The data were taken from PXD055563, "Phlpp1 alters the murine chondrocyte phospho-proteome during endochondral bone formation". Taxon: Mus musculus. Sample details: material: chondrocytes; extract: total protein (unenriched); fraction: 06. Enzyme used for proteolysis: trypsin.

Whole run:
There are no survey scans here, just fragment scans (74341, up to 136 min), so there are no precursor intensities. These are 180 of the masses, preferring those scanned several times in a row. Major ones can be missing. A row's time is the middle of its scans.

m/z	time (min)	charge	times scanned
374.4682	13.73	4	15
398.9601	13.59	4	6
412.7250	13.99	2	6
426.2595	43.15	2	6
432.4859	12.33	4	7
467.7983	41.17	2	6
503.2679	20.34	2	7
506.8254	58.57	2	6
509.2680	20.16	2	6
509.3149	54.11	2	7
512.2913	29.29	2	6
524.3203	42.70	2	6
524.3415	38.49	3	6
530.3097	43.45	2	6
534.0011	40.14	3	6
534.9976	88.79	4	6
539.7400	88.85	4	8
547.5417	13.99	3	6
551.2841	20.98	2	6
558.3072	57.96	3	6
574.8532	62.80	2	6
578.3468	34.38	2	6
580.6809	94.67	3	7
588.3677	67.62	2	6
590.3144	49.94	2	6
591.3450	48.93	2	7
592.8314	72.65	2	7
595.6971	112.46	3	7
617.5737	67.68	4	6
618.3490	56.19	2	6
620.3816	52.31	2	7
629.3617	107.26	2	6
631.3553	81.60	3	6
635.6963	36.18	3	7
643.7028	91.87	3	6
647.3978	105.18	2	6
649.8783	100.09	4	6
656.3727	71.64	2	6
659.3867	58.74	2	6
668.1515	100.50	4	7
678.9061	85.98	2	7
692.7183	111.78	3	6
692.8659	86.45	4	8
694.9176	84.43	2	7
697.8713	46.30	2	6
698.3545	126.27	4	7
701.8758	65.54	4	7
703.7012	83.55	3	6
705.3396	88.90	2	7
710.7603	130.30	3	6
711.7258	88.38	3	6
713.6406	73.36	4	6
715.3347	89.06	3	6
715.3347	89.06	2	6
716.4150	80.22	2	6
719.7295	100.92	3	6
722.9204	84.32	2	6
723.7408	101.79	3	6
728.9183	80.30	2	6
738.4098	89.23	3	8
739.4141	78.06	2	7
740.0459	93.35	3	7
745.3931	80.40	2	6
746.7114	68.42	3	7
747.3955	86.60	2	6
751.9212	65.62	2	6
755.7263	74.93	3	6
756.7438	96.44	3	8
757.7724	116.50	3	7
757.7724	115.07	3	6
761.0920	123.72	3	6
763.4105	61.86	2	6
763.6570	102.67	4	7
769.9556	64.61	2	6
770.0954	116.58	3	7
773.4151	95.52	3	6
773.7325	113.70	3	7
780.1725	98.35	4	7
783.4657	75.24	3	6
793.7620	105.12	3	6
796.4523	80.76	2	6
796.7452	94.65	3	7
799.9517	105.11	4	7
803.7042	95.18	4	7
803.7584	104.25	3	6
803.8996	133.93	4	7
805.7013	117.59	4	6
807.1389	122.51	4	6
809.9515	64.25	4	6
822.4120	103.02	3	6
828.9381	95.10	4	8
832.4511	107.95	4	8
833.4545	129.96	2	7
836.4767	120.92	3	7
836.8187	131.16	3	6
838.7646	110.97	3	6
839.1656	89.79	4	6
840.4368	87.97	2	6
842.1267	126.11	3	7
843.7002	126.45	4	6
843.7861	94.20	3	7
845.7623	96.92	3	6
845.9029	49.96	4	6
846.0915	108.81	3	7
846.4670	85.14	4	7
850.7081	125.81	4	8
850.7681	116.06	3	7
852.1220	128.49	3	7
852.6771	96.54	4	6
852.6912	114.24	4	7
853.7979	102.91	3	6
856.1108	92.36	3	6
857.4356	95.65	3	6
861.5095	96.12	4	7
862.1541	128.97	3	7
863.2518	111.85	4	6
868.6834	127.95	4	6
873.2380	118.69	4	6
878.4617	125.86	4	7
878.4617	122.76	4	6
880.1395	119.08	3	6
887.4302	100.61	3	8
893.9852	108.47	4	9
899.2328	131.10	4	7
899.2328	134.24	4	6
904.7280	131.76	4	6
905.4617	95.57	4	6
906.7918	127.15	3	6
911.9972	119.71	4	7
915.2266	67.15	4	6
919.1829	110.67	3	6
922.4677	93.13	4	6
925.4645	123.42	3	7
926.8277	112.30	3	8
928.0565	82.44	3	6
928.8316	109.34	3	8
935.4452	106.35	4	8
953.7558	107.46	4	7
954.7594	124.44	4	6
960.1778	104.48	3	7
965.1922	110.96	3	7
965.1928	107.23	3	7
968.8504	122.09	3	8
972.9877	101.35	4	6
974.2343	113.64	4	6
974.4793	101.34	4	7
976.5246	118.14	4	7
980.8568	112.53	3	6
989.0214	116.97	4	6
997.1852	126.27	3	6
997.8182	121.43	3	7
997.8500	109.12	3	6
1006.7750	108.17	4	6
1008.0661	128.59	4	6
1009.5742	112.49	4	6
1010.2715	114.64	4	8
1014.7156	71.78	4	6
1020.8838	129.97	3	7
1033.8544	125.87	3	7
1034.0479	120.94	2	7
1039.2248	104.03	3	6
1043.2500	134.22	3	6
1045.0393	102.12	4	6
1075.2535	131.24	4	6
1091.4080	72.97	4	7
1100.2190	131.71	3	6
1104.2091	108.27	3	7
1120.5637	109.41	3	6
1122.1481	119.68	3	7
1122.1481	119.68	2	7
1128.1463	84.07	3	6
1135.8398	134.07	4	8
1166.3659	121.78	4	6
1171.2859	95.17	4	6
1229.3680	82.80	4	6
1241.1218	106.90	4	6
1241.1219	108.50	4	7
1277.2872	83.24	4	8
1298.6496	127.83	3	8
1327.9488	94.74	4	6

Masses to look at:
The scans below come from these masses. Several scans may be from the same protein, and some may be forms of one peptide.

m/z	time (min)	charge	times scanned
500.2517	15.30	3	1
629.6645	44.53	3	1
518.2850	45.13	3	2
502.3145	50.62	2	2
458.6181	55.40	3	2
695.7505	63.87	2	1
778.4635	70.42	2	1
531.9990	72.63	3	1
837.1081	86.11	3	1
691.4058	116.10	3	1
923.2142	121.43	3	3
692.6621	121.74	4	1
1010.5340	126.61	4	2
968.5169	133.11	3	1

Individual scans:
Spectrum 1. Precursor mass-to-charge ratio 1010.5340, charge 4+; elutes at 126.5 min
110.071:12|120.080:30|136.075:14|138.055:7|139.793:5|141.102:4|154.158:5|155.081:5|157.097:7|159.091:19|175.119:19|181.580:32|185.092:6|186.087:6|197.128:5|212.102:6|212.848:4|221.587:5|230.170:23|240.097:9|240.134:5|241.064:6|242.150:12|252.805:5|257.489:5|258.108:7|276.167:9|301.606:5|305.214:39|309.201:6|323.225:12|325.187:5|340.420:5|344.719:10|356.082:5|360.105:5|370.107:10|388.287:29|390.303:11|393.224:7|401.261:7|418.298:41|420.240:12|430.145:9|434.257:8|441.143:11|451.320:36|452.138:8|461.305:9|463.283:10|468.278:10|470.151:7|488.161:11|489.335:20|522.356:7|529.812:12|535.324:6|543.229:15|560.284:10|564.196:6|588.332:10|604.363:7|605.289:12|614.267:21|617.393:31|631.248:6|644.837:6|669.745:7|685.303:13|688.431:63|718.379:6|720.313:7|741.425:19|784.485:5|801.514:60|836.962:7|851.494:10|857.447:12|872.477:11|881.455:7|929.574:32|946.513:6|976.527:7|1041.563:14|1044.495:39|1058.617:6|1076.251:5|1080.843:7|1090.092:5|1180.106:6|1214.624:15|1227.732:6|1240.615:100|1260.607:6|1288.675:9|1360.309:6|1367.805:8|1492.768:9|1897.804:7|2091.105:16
Best candidate: [TMTpro]-LAQALQEDDFGVAWVEAFAK[TMTpro]PVPQVDEAETR as its M+1 isotope
Match confidence: 99%
From: Something about silencing protein 10 (Utp3, Q9JI13)
What each peak is: 175.119 [y1], 276.167 [y2], 605.289 [y5], 720.313 [y6], 1044.495 [y9], 1240.615 [y11], 836.962 [y12^2], 872.477 [y13^2], 2091.105 [y16], 418.298 [b1], 489.335 [b2], 617.393 [b3], 688.431 [b4], 801.514 [b5], 929.574 [b6], 1058.617 [b7], 1288.675 [b9], 1492.768 [b11], 1180.106 [y18-NH3^2], 784.485 [b5-NH3], 390.303 [a1], 157.097 [internal GV], 197.128 [internal PV], 240.097 [internal QE-H2O], 242.150 [internal LQ], 258.108 [internal QE], 325.187 [internal VPQ], 360.105 [internal EDD], 488.161 [internal QEDD], 120.080 [F immonium], 159.091 [W immonium], 305.214 [intact tag]

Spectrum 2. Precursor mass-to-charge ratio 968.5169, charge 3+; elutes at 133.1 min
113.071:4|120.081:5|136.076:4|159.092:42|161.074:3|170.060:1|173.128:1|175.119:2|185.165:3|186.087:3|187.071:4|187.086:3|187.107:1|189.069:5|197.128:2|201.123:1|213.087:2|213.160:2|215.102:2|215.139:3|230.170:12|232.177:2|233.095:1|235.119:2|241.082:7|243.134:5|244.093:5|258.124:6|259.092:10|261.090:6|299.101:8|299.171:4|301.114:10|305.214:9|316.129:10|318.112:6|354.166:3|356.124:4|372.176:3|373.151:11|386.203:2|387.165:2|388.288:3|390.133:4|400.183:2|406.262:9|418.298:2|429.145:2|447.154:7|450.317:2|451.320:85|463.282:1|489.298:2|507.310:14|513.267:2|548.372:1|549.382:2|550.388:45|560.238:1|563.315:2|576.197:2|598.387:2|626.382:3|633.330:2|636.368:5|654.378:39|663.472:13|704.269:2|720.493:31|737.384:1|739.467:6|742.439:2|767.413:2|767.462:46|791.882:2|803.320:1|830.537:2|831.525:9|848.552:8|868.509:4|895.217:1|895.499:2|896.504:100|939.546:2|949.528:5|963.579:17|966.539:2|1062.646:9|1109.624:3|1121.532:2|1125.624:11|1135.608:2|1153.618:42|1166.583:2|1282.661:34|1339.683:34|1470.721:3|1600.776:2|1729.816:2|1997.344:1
Best candidate: [TMTpro]-TTFLEAWEGMEELVDQGLVK[TMTpro]
Match confidence: 99%
From: Aldose reductase-related protein 2 (Akr1b8, P45377)
What each peak is: 451.320 [y1], 550.388 [y2], 663.472 [y3], 720.493 [y4], 848.552 [y5], 963.579 [y6], 1062.646 [y7], 406.262 [b1], 507.310 [b2], 654.378 [b3], 767.462 [b4], 896.504 [b5], 1153.618 [b7], 1282.661 [b8], 1339.683 [b9], 1470.721 [b10], 831.525 [y5-NH3], 489.298 [b2-H2O], 636.368 [b3-H2O], 949.528 [b6-H2O], 1135.608 [b7-H2O], 626.382 [a3], 739.467 [a4], 868.509 [a5], 1125.624 [a7], 161.074 [internal GM-CO], 185.165 [internal LV-CO], 186.087 [internal QG], 187.071 [internal EG], 187.107 [internal VD-CO], 189.069 [internal GM], 213.160 [internal LV], 215.102 [internal VD], 215.139 [internal LE-CO], 233.095 [internal ME-CO], 241.082 [internal EE-H2O], 243.134 [internal LE], 244.093 [internal DQ], 258.124 [internal AW], 259.092 [internal EE], 261.090 [internal ME], 299.171 [internal QGL], 301.114 [internal DQG], 316.129 [internal WE], 318.112 [internal EGM], 354.166 [internal EEL-H2O], 372.176 [internal EEL], 373.151 [internal WEG], 387.165 [internal EAW], 390.133 [internal MEE], 400.183 [internal VDQG], 447.154 [internal EGME], 120.081 [F immonium], 159.092 [W immonium], 305.214 [intact tag]

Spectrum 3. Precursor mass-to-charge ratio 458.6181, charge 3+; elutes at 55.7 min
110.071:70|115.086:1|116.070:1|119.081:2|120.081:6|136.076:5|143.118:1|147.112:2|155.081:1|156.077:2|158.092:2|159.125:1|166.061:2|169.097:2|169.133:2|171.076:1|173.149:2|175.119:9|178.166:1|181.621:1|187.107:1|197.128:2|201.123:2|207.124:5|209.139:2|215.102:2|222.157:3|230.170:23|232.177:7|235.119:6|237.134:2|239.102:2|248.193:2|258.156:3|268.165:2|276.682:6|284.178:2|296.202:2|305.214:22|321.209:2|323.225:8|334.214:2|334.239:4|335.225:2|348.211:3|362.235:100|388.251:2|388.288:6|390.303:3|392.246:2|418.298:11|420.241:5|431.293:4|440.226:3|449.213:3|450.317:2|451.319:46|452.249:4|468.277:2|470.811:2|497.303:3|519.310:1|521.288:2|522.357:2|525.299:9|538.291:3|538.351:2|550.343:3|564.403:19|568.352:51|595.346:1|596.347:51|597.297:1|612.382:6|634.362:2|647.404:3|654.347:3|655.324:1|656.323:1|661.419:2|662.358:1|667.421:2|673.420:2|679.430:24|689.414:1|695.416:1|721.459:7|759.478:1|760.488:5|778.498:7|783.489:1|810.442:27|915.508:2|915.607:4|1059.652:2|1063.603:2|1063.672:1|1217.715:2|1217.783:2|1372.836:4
Best candidate: [TMTpro]-GPHVDLK[TMTpro]
Match confidence: 99%
From: AHNAK nucleoprotein 2 (Ahnak2, A0A7N9VR94)
What each peak is: 451.319 [y1], 564.403 [y2], 679.430 [y3], 778.498 [y4], 362.235 [b1], 596.347 [b3], 695.416 [b4], 348.211 [b4^2], 810.442 [b5], 661.419 [y3-H2O], 760.488 [y4-H2O], 334.239 [a1], 431.293 [a2], 568.352 [a3], 667.421 [a4], 187.107 [internal VD-CO], 207.124 [internal PH-CO], 209.139 [internal HV-CO], 215.102 [internal VD], 235.119 [internal PH], 237.134 [internal HV], 449.213 [internal PHVD], 110.071 [H immonium], 305.214 [intact tag]

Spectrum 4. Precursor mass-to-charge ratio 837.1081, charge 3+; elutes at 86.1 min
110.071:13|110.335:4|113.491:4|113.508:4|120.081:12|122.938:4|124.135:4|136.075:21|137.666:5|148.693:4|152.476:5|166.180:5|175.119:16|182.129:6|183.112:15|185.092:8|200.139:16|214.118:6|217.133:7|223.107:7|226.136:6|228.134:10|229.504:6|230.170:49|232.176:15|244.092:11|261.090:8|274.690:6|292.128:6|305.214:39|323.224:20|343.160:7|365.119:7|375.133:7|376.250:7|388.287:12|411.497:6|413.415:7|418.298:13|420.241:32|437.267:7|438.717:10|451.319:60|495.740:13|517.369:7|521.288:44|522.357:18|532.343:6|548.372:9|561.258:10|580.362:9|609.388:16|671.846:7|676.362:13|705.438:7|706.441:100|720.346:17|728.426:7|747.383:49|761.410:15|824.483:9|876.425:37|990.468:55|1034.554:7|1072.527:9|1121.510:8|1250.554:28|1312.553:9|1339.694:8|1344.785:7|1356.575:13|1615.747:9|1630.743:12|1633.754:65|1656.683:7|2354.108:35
Best candidate: [TMTpro]-DTPEENMEVNIQVPSAK[TMTpro]
Match confidence: 99%
From: AHNAK nucleoprotein 2 (Ahnak2, A0A7N9VR94)
What each peak is: 451.319 [y1], 522.357 [y2], 609.388 [y3], 706.441 [y4], 420.241 [b1], 521.288 [b2], 747.383 [b4], 876.425 [b5], 990.468 [b6], 1121.510 [b7], 1250.554 [b8], 343.160 [internal EVN], 375.133 [internal ENM], 305.214 [intact tag]

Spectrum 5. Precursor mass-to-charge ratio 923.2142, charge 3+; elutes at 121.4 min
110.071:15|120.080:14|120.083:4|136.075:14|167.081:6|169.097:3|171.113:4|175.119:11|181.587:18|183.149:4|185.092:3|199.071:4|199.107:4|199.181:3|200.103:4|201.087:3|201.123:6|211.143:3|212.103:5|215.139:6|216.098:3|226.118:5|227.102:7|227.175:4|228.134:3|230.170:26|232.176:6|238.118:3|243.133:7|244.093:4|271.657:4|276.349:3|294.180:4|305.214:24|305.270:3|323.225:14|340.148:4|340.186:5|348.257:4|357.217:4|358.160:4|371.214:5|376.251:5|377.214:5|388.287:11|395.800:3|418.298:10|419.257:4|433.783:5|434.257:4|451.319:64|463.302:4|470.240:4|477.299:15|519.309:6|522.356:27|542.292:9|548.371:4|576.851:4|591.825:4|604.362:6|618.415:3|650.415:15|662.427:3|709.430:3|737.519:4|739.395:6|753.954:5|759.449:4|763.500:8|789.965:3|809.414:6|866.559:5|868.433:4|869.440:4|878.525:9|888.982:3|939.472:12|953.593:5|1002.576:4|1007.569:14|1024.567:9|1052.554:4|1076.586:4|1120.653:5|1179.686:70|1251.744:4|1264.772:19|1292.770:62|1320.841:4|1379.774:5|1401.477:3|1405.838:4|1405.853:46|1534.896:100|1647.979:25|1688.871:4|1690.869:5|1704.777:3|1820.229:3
Best candidate: [TMTpro]-K[TMTpro]ESPELLELIEDLQAK[TMTpro]
Match confidence: 99%
From: Something about silencing protein 10 (Utp3, Q9JI13)
What each peak is: 451.319 [y1], 522.356 [y2], 650.415 [y3], 763.500 [y4], 878.525 [y5], 1007.569 [y6], 1120.653 [y7], 737.519 [b1], 866.559 [b2], 433.783 [b2^2], 953.593 [b3], 477.299 [b3^2], 1179.686 [b5], 1292.770 [b6], 1405.853 [b7], 1534.896 [b8], 1647.979 [b9], 1264.772 [a6], 167.081 [internal SP-H2O], 185.092 [internal SP], 199.107 [internal PE-CO], 199.181 [internal LL-CO], 200.103 [internal QA], 215.139 [internal EL-CO], 227.102 [internal PE], 227.175 [internal LL], 243.133 [internal EL], 340.148 [internal IED-H2O], 340.186 [internal PEL], 358.160 [internal IED], 305.214 [intact tag]

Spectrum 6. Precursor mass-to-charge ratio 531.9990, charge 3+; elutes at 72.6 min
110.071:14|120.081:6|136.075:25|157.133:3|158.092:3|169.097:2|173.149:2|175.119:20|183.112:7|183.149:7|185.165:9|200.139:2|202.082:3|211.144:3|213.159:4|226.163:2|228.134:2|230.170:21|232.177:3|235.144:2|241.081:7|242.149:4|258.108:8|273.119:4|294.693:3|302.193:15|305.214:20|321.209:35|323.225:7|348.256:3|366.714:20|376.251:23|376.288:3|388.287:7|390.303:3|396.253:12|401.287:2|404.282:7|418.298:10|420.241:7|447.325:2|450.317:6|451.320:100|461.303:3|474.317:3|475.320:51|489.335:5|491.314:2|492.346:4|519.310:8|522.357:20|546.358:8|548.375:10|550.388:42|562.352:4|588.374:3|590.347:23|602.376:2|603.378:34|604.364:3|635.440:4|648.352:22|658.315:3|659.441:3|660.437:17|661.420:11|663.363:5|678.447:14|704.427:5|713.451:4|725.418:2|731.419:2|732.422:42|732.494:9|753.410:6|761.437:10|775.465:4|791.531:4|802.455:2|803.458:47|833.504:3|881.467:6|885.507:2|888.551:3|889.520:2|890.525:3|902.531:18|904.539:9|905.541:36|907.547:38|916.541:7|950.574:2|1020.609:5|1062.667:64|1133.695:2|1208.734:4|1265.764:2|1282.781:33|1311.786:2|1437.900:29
Best candidate: [TMTpro]-AVQEAIQVK[TMTpro]
Match confidence: 99%
From: Serine/threonine-protein kinase SMG1 (Smg1, Q8BKX6)
What each peak is: 451.320 [y1], 226.163 [y1^2], 550.388 [y2], 678.447 [y3], 791.531 [y4], 376.251 [b1], 475.320 [b2], 603.378 [b3], 732.422 [b4], 803.458 [b5], 916.541 [b6], 660.437 [y3-H2O], 661.420 [y3-NH3], 348.256 [a1], 447.325 [a2], 704.427 [a4], 775.465 [a5], 888.551 [a6], 305.214 [intact tag]

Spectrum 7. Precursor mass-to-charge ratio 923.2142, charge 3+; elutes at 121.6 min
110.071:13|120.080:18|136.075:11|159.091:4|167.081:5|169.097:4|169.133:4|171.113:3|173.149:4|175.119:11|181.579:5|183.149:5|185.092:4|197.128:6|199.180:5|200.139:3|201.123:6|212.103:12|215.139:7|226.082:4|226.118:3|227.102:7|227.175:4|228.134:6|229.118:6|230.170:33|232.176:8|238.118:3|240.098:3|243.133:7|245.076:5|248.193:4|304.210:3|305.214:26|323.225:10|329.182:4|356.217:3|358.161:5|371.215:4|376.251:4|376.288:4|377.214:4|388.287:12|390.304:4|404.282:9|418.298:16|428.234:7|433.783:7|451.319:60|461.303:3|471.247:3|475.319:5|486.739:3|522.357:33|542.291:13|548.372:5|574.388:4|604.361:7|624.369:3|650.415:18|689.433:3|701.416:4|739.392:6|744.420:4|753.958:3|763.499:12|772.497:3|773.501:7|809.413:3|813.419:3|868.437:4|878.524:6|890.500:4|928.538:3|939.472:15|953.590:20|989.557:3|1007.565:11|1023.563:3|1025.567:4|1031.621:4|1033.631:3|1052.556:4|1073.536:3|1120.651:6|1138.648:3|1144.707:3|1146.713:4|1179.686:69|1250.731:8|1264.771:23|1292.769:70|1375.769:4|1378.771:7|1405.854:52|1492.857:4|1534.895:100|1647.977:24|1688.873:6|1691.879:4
The same precursor as scan 5 and at about the same time. Recurring here: that scan's b9, y1, y2, y3, y4, y5, y6 and y7.
Best candidate: [TMTpro]-K[TMTpro]ESPELLELIEDLQAK[TMTpro]
Match confidence: 99%
From: Something about silencing protein 10 (Utp3, Q9JI13)
What each peak is: 451.319 [y1], 522.357 [y2], 650.415 [y3], 763.499 [y4], 878.524 [y5], 1007.565 [y6], 1120.651 [y7], 433.783 [b2^2], 953.590 [b3], 1179.686 [b5], 1292.769 [b6], 1405.854 [b7], 1534.895 [b8], 1647.977 [b9], 989.557 [y6-H2O], 1264.771 [a6], 167.081 [internal SP-H2O], 185.092 [internal SP], 199.180 [internal LL-CO], 201.123 [internal DL-CO], 215.139 [internal EL-CO], 227.102 [internal PE], 227.175 [internal LL], 229.118 [internal DL], 243.133 [internal EL], 245.076 [internal ED], 356.217 [internal ELL], 358.161 [internal IED], 471.247 [internal LIED], 305.214 [intact tag]

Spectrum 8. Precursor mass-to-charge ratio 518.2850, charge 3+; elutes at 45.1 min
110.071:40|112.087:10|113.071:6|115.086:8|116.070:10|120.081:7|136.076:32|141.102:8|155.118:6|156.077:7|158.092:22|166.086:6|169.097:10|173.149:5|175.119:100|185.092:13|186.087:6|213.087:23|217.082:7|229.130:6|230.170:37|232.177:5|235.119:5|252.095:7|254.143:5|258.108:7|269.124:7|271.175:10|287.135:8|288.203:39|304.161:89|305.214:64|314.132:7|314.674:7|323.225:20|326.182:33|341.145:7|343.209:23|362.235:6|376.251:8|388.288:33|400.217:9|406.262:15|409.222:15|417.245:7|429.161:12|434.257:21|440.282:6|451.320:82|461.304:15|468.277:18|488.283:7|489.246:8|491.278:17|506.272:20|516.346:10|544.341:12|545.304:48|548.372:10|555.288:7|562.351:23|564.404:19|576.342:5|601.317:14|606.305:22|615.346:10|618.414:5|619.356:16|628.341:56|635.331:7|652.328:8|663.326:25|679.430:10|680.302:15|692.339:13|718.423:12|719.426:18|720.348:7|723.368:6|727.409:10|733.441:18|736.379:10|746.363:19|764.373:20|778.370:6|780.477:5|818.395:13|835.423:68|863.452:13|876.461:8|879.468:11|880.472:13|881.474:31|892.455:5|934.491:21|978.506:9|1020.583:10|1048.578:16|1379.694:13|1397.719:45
Best candidate: [TMTpro]-RDGSDVIYPAR
Match confidence: 99%
From: DnaJ homolog subfamily B member 1 (Dnajb1, Q9QYJ3)
What each peak is: 175.119 [y1], 343.209 [y3], 506.272 [y4], 619.356 [y5], 718.423 [y6], 576.342 [b2], 835.423 [b5], 934.491 [b6], 158.092 [y1-NH3], 229.130 [y2-NH3], 326.182 [y3-NH3], 489.246 [y4-NH3], 818.395 [b5-NH3], 112.087 [R-NH3 immonium], 136.076 [Y immonium], 305.214 [intact tag]

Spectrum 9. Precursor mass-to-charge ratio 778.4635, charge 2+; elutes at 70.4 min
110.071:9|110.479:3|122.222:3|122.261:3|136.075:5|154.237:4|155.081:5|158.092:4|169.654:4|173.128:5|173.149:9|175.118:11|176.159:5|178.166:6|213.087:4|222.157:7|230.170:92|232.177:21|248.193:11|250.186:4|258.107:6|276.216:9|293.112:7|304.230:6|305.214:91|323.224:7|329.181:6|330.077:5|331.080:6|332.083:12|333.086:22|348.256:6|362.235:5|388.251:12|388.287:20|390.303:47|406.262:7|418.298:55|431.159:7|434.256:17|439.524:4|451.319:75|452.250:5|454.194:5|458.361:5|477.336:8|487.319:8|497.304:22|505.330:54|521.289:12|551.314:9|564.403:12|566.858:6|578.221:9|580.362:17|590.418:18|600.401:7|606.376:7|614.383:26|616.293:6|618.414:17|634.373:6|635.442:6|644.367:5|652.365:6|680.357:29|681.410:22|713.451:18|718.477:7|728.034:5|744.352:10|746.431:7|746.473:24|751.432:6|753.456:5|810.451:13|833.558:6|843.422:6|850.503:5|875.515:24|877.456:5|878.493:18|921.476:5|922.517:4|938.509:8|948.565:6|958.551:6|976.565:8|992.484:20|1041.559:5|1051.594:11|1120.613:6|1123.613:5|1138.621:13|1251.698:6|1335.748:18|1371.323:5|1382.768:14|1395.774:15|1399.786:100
Best candidate: [TMTpro]-LSLQETEK[TMTpro]
Match confidence: 99%
From: Protein GPR108 (Gpr108, Q91WD0)
What each peak is: 451.319 [y1], 580.362 [y2], 681.410 [y3], 810.451 [y4], 938.509 [y5], 1051.594 [y6], 1138.621 [y7], 418.298 [b1], 505.330 [b2], 618.414 [b3], 746.473 [b4], 875.515 [b5], 976.565 [b6], 921.476 [y5-NH3], 1120.613 [y7-H2O], 487.319 [b2-H2O], 600.401 [b3-H2O], 958.551 [b6-H2O], 390.303 [a1], 477.336 [a2], 590.418 [a3], 718.477 [a4], 948.565 [a6], 329.181 [internal SLQ], 305.214 [intact tag]
Probable co-eluting peptide: [TMTpro]-ESLENDLK[TMTpro] [z=2] - 521.289 [b2], 564.403 [y2], 634.373 [b3], 877.456 [b5], 922.517 [y5], 992.484 [b6]

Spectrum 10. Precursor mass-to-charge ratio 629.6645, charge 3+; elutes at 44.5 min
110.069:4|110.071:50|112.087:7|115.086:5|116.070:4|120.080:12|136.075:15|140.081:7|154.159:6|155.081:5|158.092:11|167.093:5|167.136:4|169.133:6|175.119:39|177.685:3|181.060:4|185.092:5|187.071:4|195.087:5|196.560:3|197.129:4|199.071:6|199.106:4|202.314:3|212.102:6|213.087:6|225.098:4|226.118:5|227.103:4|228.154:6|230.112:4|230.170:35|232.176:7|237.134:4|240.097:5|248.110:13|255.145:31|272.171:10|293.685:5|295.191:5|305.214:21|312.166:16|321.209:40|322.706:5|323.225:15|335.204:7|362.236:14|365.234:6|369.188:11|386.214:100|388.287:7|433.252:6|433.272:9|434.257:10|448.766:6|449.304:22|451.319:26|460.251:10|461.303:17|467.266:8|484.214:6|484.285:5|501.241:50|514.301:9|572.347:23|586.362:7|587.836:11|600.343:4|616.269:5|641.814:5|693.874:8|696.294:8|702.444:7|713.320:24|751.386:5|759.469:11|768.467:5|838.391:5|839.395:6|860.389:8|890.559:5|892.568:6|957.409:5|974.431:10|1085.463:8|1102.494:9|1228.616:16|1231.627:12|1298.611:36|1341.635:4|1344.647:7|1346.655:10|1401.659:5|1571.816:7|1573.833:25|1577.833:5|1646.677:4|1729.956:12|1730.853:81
Best candidate: [TMTpro]-QRPVQNFPDDGGPR
Match confidence: 99%
From: Homocysteine-responsive endoplasmic reticulum-resident ubiquitin-like domain member 1 protein (Herpud1, Q9JJK5)
What each peak is: 175.119 [y1], 272.171 [y2], 386.214 [y4], 501.241 [y5], 616.269 [y6], 713.320 [y7], 860.389 [y8], 974.431 [y9], 1102.494 [y10], 1298.611 [y12], 433.272 [b1], 295.191 [b2^2], 514.301 [b6^2], 587.836 [b7^2], 693.874 [b9^2], 751.386 [b10^2], 158.092 [y1-NH3], 255.145 [y2-NH3], 312.166 [y3-NH3], 369.188 [y4-NH3], 484.214 [y5-NH3], 696.294 [y7-NH3], 957.409 [y9-NH3], 1085.463 [y10-NH3], 572.347 [b2-NH3], 335.204 [b3-NH3^2], 768.467 [b4-NH3], 448.766 [b5-NH3^2], 155.081 [internal GP], 169.133 [internal PV-CO], 185.092 [internal PD-CO], 197.129 [internal PV], 212.102 [internal GGP], 213.087 [internal PD], 112.087 [R-NH3 immonium], 120.080 [F immonium], 305.214 [intact tag]

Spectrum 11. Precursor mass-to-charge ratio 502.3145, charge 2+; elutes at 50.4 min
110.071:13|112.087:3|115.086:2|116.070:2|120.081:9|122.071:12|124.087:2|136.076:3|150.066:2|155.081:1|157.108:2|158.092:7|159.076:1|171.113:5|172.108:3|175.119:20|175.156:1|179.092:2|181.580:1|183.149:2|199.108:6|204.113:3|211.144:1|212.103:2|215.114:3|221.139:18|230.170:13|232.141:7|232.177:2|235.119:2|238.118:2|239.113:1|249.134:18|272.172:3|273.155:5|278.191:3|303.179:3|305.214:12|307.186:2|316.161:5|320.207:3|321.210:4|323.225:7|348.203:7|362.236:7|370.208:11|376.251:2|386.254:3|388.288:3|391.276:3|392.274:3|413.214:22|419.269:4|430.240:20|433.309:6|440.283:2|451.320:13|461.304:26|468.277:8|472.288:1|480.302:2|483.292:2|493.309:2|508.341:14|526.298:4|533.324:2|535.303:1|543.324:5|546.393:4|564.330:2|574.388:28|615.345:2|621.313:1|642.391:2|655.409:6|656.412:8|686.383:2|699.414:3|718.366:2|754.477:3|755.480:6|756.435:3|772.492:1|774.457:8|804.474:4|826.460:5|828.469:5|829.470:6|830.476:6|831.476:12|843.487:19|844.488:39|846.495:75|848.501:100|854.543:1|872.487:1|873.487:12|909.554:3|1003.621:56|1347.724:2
Best candidate: [TMTpro]-GVIPTGR
Match confidence: 95%
From: Something about silencing protein 10 (Utp3, Q9JI13)
What each peak is: 175.119 [y1], 232.141 [y2], 430.240 [y4], 543.324 [y5], 642.391 [y6], 362.236 [b1], 461.304 [b2], 574.388 [b3], 772.492 [b5], 157.108 [y1-H2O], 158.092 [y1-NH3], 215.114 [y2-NH3], 316.161 [y3-NH3], 413.214 [y4-NH3], 526.298 [y5-NH3], 754.477 [b5-H2O], 433.309 [a2], 546.393 [a3], 493.309 [precursor-H2O^2], 1003.621 [precursor], 112.087 [R-NH3 immonium], 305.214 [intact tag]

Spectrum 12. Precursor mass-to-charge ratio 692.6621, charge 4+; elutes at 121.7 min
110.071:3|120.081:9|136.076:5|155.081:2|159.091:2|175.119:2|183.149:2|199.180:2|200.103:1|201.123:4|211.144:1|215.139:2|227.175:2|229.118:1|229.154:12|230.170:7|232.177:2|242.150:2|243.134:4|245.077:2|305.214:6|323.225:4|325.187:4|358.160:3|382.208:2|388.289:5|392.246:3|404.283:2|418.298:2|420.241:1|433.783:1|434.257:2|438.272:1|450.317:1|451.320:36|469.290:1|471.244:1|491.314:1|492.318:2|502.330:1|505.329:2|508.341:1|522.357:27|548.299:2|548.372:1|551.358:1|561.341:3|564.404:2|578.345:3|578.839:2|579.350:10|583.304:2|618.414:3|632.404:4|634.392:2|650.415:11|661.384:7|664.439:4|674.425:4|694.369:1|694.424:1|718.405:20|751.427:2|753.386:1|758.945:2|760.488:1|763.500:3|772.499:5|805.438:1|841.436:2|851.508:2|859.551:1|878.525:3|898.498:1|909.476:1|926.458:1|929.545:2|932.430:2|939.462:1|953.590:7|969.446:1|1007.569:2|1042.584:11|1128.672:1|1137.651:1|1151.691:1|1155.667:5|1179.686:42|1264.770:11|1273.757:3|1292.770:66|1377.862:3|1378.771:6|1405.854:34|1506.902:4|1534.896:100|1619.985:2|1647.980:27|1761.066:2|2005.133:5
Same neutral mass as scan 5, at another charge and at about the same time. The peaks in common include that scan's b8, b9, y1, y2, y3, y4, y5 and y6.
Best candidate: [TMTpro]-K[TMTpro]ESPELLELIEDLQAK[TMTpro]
Match confidence: 99%
From: Something about silencing protein 10 (Utp3, Q9JI13)
What each peak is: 451.320 [y1], 522.357 [y2], 650.415 [y3], 763.500 [y4], 878.525 [y5], 1007.569 [y6], 433.783 [b2^2], 953.590 [b3], 1179.686 [b5], 1292.770 [b6], 1405.854 [b7], 1534.896 [b8], 1647.980 [b9], 1761.066 [b10], 2005.133 [b12], 505.329 [y2-NH3], 632.404 [y3-H2O], 694.424 [b7-H2O^2], 758.945 [b8-H2O^2], 1151.691 [a5], 1264.770 [a6], 1377.862 [a7], 1506.902 [a8], 1619.985 [a9], 199.180 [internal LL-CO], 200.103 [internal QA], 201.123 [internal DL-CO], 215.139 [internal EL-CO], 227.175 [internal LL], 229.118 [internal DL], 242.150 [internal LQ], 243.134 [internal EL], 245.077 [internal ED], 358.160 [internal IED], 471.244 [internal LIED], 305.214 [intact tag]

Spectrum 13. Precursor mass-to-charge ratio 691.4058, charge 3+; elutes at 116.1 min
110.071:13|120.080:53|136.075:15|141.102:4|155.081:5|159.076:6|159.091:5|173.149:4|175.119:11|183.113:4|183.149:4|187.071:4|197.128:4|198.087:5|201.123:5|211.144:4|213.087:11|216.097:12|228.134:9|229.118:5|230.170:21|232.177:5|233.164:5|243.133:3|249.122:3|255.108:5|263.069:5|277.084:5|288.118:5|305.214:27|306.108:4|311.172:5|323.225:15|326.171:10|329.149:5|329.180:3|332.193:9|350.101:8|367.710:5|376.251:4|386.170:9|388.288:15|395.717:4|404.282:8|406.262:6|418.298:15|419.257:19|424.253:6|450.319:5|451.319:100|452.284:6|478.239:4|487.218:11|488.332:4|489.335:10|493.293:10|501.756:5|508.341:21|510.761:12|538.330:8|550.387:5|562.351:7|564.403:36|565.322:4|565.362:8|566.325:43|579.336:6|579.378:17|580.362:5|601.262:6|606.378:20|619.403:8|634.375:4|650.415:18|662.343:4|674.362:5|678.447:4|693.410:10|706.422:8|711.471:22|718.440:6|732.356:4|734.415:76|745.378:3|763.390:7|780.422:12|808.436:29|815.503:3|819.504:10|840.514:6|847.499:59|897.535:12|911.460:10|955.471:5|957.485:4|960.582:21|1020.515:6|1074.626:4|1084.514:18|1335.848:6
Best candidate: [TMTpro]-NFPALLNTGEFLK[TMTpro]
Match confidence: 99%
From: Kelch-like protein 9 (Klhl9, Q6ZPT1)
What each peak is: 451.319 [y1], 564.403 [y2], 711.471 [y3], 840.514 [y4], 897.535 [y5], 419.257 [b1], 566.325 [b2], 734.415 [b4], 847.499 [b5], 960.582 [b6], 1074.626 [b7], 538.330 [a2], 706.422 [a4], 819.504 [a5], 288.118 [internal TGE], 311.172 [internal LNT-H2O], 329.180 [internal LNT], 120.080 [F immonium], 305.214 [intact tag]

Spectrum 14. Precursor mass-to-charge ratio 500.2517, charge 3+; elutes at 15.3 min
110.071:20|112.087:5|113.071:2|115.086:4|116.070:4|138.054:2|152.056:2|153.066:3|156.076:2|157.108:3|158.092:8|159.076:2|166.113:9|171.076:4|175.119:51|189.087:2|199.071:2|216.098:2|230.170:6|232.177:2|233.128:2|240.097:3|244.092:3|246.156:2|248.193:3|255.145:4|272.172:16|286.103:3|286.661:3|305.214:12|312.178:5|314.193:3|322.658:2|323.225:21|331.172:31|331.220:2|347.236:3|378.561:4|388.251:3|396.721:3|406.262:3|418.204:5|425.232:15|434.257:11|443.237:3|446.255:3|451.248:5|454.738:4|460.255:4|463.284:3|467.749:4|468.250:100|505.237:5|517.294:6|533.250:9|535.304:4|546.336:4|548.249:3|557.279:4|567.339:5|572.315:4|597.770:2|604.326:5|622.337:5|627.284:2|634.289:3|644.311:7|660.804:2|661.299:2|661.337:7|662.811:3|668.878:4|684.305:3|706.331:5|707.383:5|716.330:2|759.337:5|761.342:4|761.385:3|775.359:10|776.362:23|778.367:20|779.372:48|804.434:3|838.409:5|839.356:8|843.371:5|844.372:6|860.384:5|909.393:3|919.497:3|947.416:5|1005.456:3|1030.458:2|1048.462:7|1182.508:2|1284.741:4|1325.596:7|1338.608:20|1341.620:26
Best candidate: [TMTpro]-ETSTDSNERR
Match confidence: 99%
From: AHNAK nucleoprotein 2 (Ahnak2, A0A7N9VR94)
What each peak is: 175.119 [y1], 331.220 [y2], 166.113 [y2^2], 661.337 [y5], 331.172 [y5^2], 776.362 [y6], 533.250 [y9^2], 434.257 [b1], 535.304 [b2], 622.337 [b3], 838.409 [b5], 662.811 [b9^2], 157.108 [y1-H2O], 158.092 [y1-NH3], 314.193 [y2-NH3], 443.237 [y3-NH3], 557.279 [y4-NH3], 644.311 [y5-NH3], 322.658 [y5-NH3^2], 759.337 [y6-NH3], 860.384 [y7-NH3], 947.416 [y8-NH3], 1048.462 [y9-NH3], 517.294 [b2-H2O], 604.326 [b3-H2O], 406.262 [a1], 112.087 [R-NH3 immonium], 305.214 [intact tag]

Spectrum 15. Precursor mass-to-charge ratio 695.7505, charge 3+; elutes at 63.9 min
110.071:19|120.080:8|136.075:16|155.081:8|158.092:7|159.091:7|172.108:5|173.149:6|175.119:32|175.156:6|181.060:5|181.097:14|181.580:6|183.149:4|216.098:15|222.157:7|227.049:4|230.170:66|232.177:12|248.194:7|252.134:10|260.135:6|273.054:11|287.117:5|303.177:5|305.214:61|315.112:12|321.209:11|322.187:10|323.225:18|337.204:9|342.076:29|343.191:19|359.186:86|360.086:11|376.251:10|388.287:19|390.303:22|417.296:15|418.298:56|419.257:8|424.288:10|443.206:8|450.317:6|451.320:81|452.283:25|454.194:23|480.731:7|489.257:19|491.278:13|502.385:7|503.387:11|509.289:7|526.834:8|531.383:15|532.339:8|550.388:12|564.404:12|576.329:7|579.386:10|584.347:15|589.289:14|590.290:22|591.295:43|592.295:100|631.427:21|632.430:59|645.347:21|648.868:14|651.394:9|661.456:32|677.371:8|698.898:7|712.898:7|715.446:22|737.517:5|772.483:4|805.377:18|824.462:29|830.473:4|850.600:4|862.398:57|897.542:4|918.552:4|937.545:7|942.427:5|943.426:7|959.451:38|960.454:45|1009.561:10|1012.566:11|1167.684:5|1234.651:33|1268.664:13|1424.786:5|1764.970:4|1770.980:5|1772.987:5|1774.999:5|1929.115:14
Best candidate: [TMTpro]-K[TMTpro]LSDDEQPLK[TMTpro]
Match confidence: 90%
From: Ras association domain-containing protein 1 (Rassf1, Q99MK9)
What each peak is: 451.320 [y1], 564.404 [y2], 661.456 [y3], 918.552 [y5], 737.517 [b1], 850.600 [b2], 526.834 [b4^2], 1167.684 [b5], 584.347 [b5^2], 648.868 [b6^2], 1424.786 [b7], 712.898 [b7^2], 772.483 [y4-NH3], 305.214 [intact tag]

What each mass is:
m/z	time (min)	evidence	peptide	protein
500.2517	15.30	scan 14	[TMTpro]-ETSTDSNERR	Ahnak2
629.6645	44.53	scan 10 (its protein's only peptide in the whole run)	[TMTpro]-QRPVQNFPDDGGPR	Herpud1 (rests on one peptide)
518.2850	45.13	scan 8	[TMTpro]-RDGSDVIYPAR	Dnajb1
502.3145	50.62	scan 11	[TMTpro]-GVIPTGR	Utp3
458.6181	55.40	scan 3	[TMTpro]-GPHVDLK[TMTpro]	Ahnak2
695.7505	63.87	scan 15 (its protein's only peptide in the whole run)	[TMTpro]-K[TMTpro]LSDDEQPLK[TMTpro]	Rassf1 (rests on one peptide)
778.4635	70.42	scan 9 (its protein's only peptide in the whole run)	[TMTpro]-LSLQETEK[TMTpro]	Gpr108 (rests on one peptide)
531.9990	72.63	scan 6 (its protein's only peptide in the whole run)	[TMTpro]-AVQEAIQVK[TMTpro]	Smg1 (rests on one peptide)
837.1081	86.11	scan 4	[TMTpro]-DTPEENMEVNIQVPSAK[TMTpro]	Ahnak2
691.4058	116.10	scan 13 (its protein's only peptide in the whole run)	[TMTpro]-NFPALLNTGEFLK[TMTpro]	Klhl9 (rests on one peptide)
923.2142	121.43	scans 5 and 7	[TMTpro]-K[TMTpro]ESPELLELIEDLQAK[TMTpro]	Utp3
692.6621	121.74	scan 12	[TMTpro]-K[TMTpro]ESPELLELIEDLQAK[TMTpro]	Utp3
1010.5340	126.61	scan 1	[TMTpro]-LAQALQEDDFGVAWVEAFAK[TMTpro]PVPQVDEAETR as its M+1 isotope	Utp3
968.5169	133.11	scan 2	[TMTpro]-TTFLEAWEGMEELVDQGLVK[TMTpro]	Akr1b8

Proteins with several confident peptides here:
- Scans 1, 5, 7, 11 and 12: 3 peptides of Something about silencing protein 10 (Utp3, Q9JI13). These scans cover residues 168-198, 217-232 and 250-256 of its 469 residues.
- Scans 3, 4 and 14: 3 peptides of AHNAK nucleoprotein 2 (Ahnak2, A0A7N9VR94). These scans cover residues 459-475, 607-613 and 2907-2916 of its 3501 residues.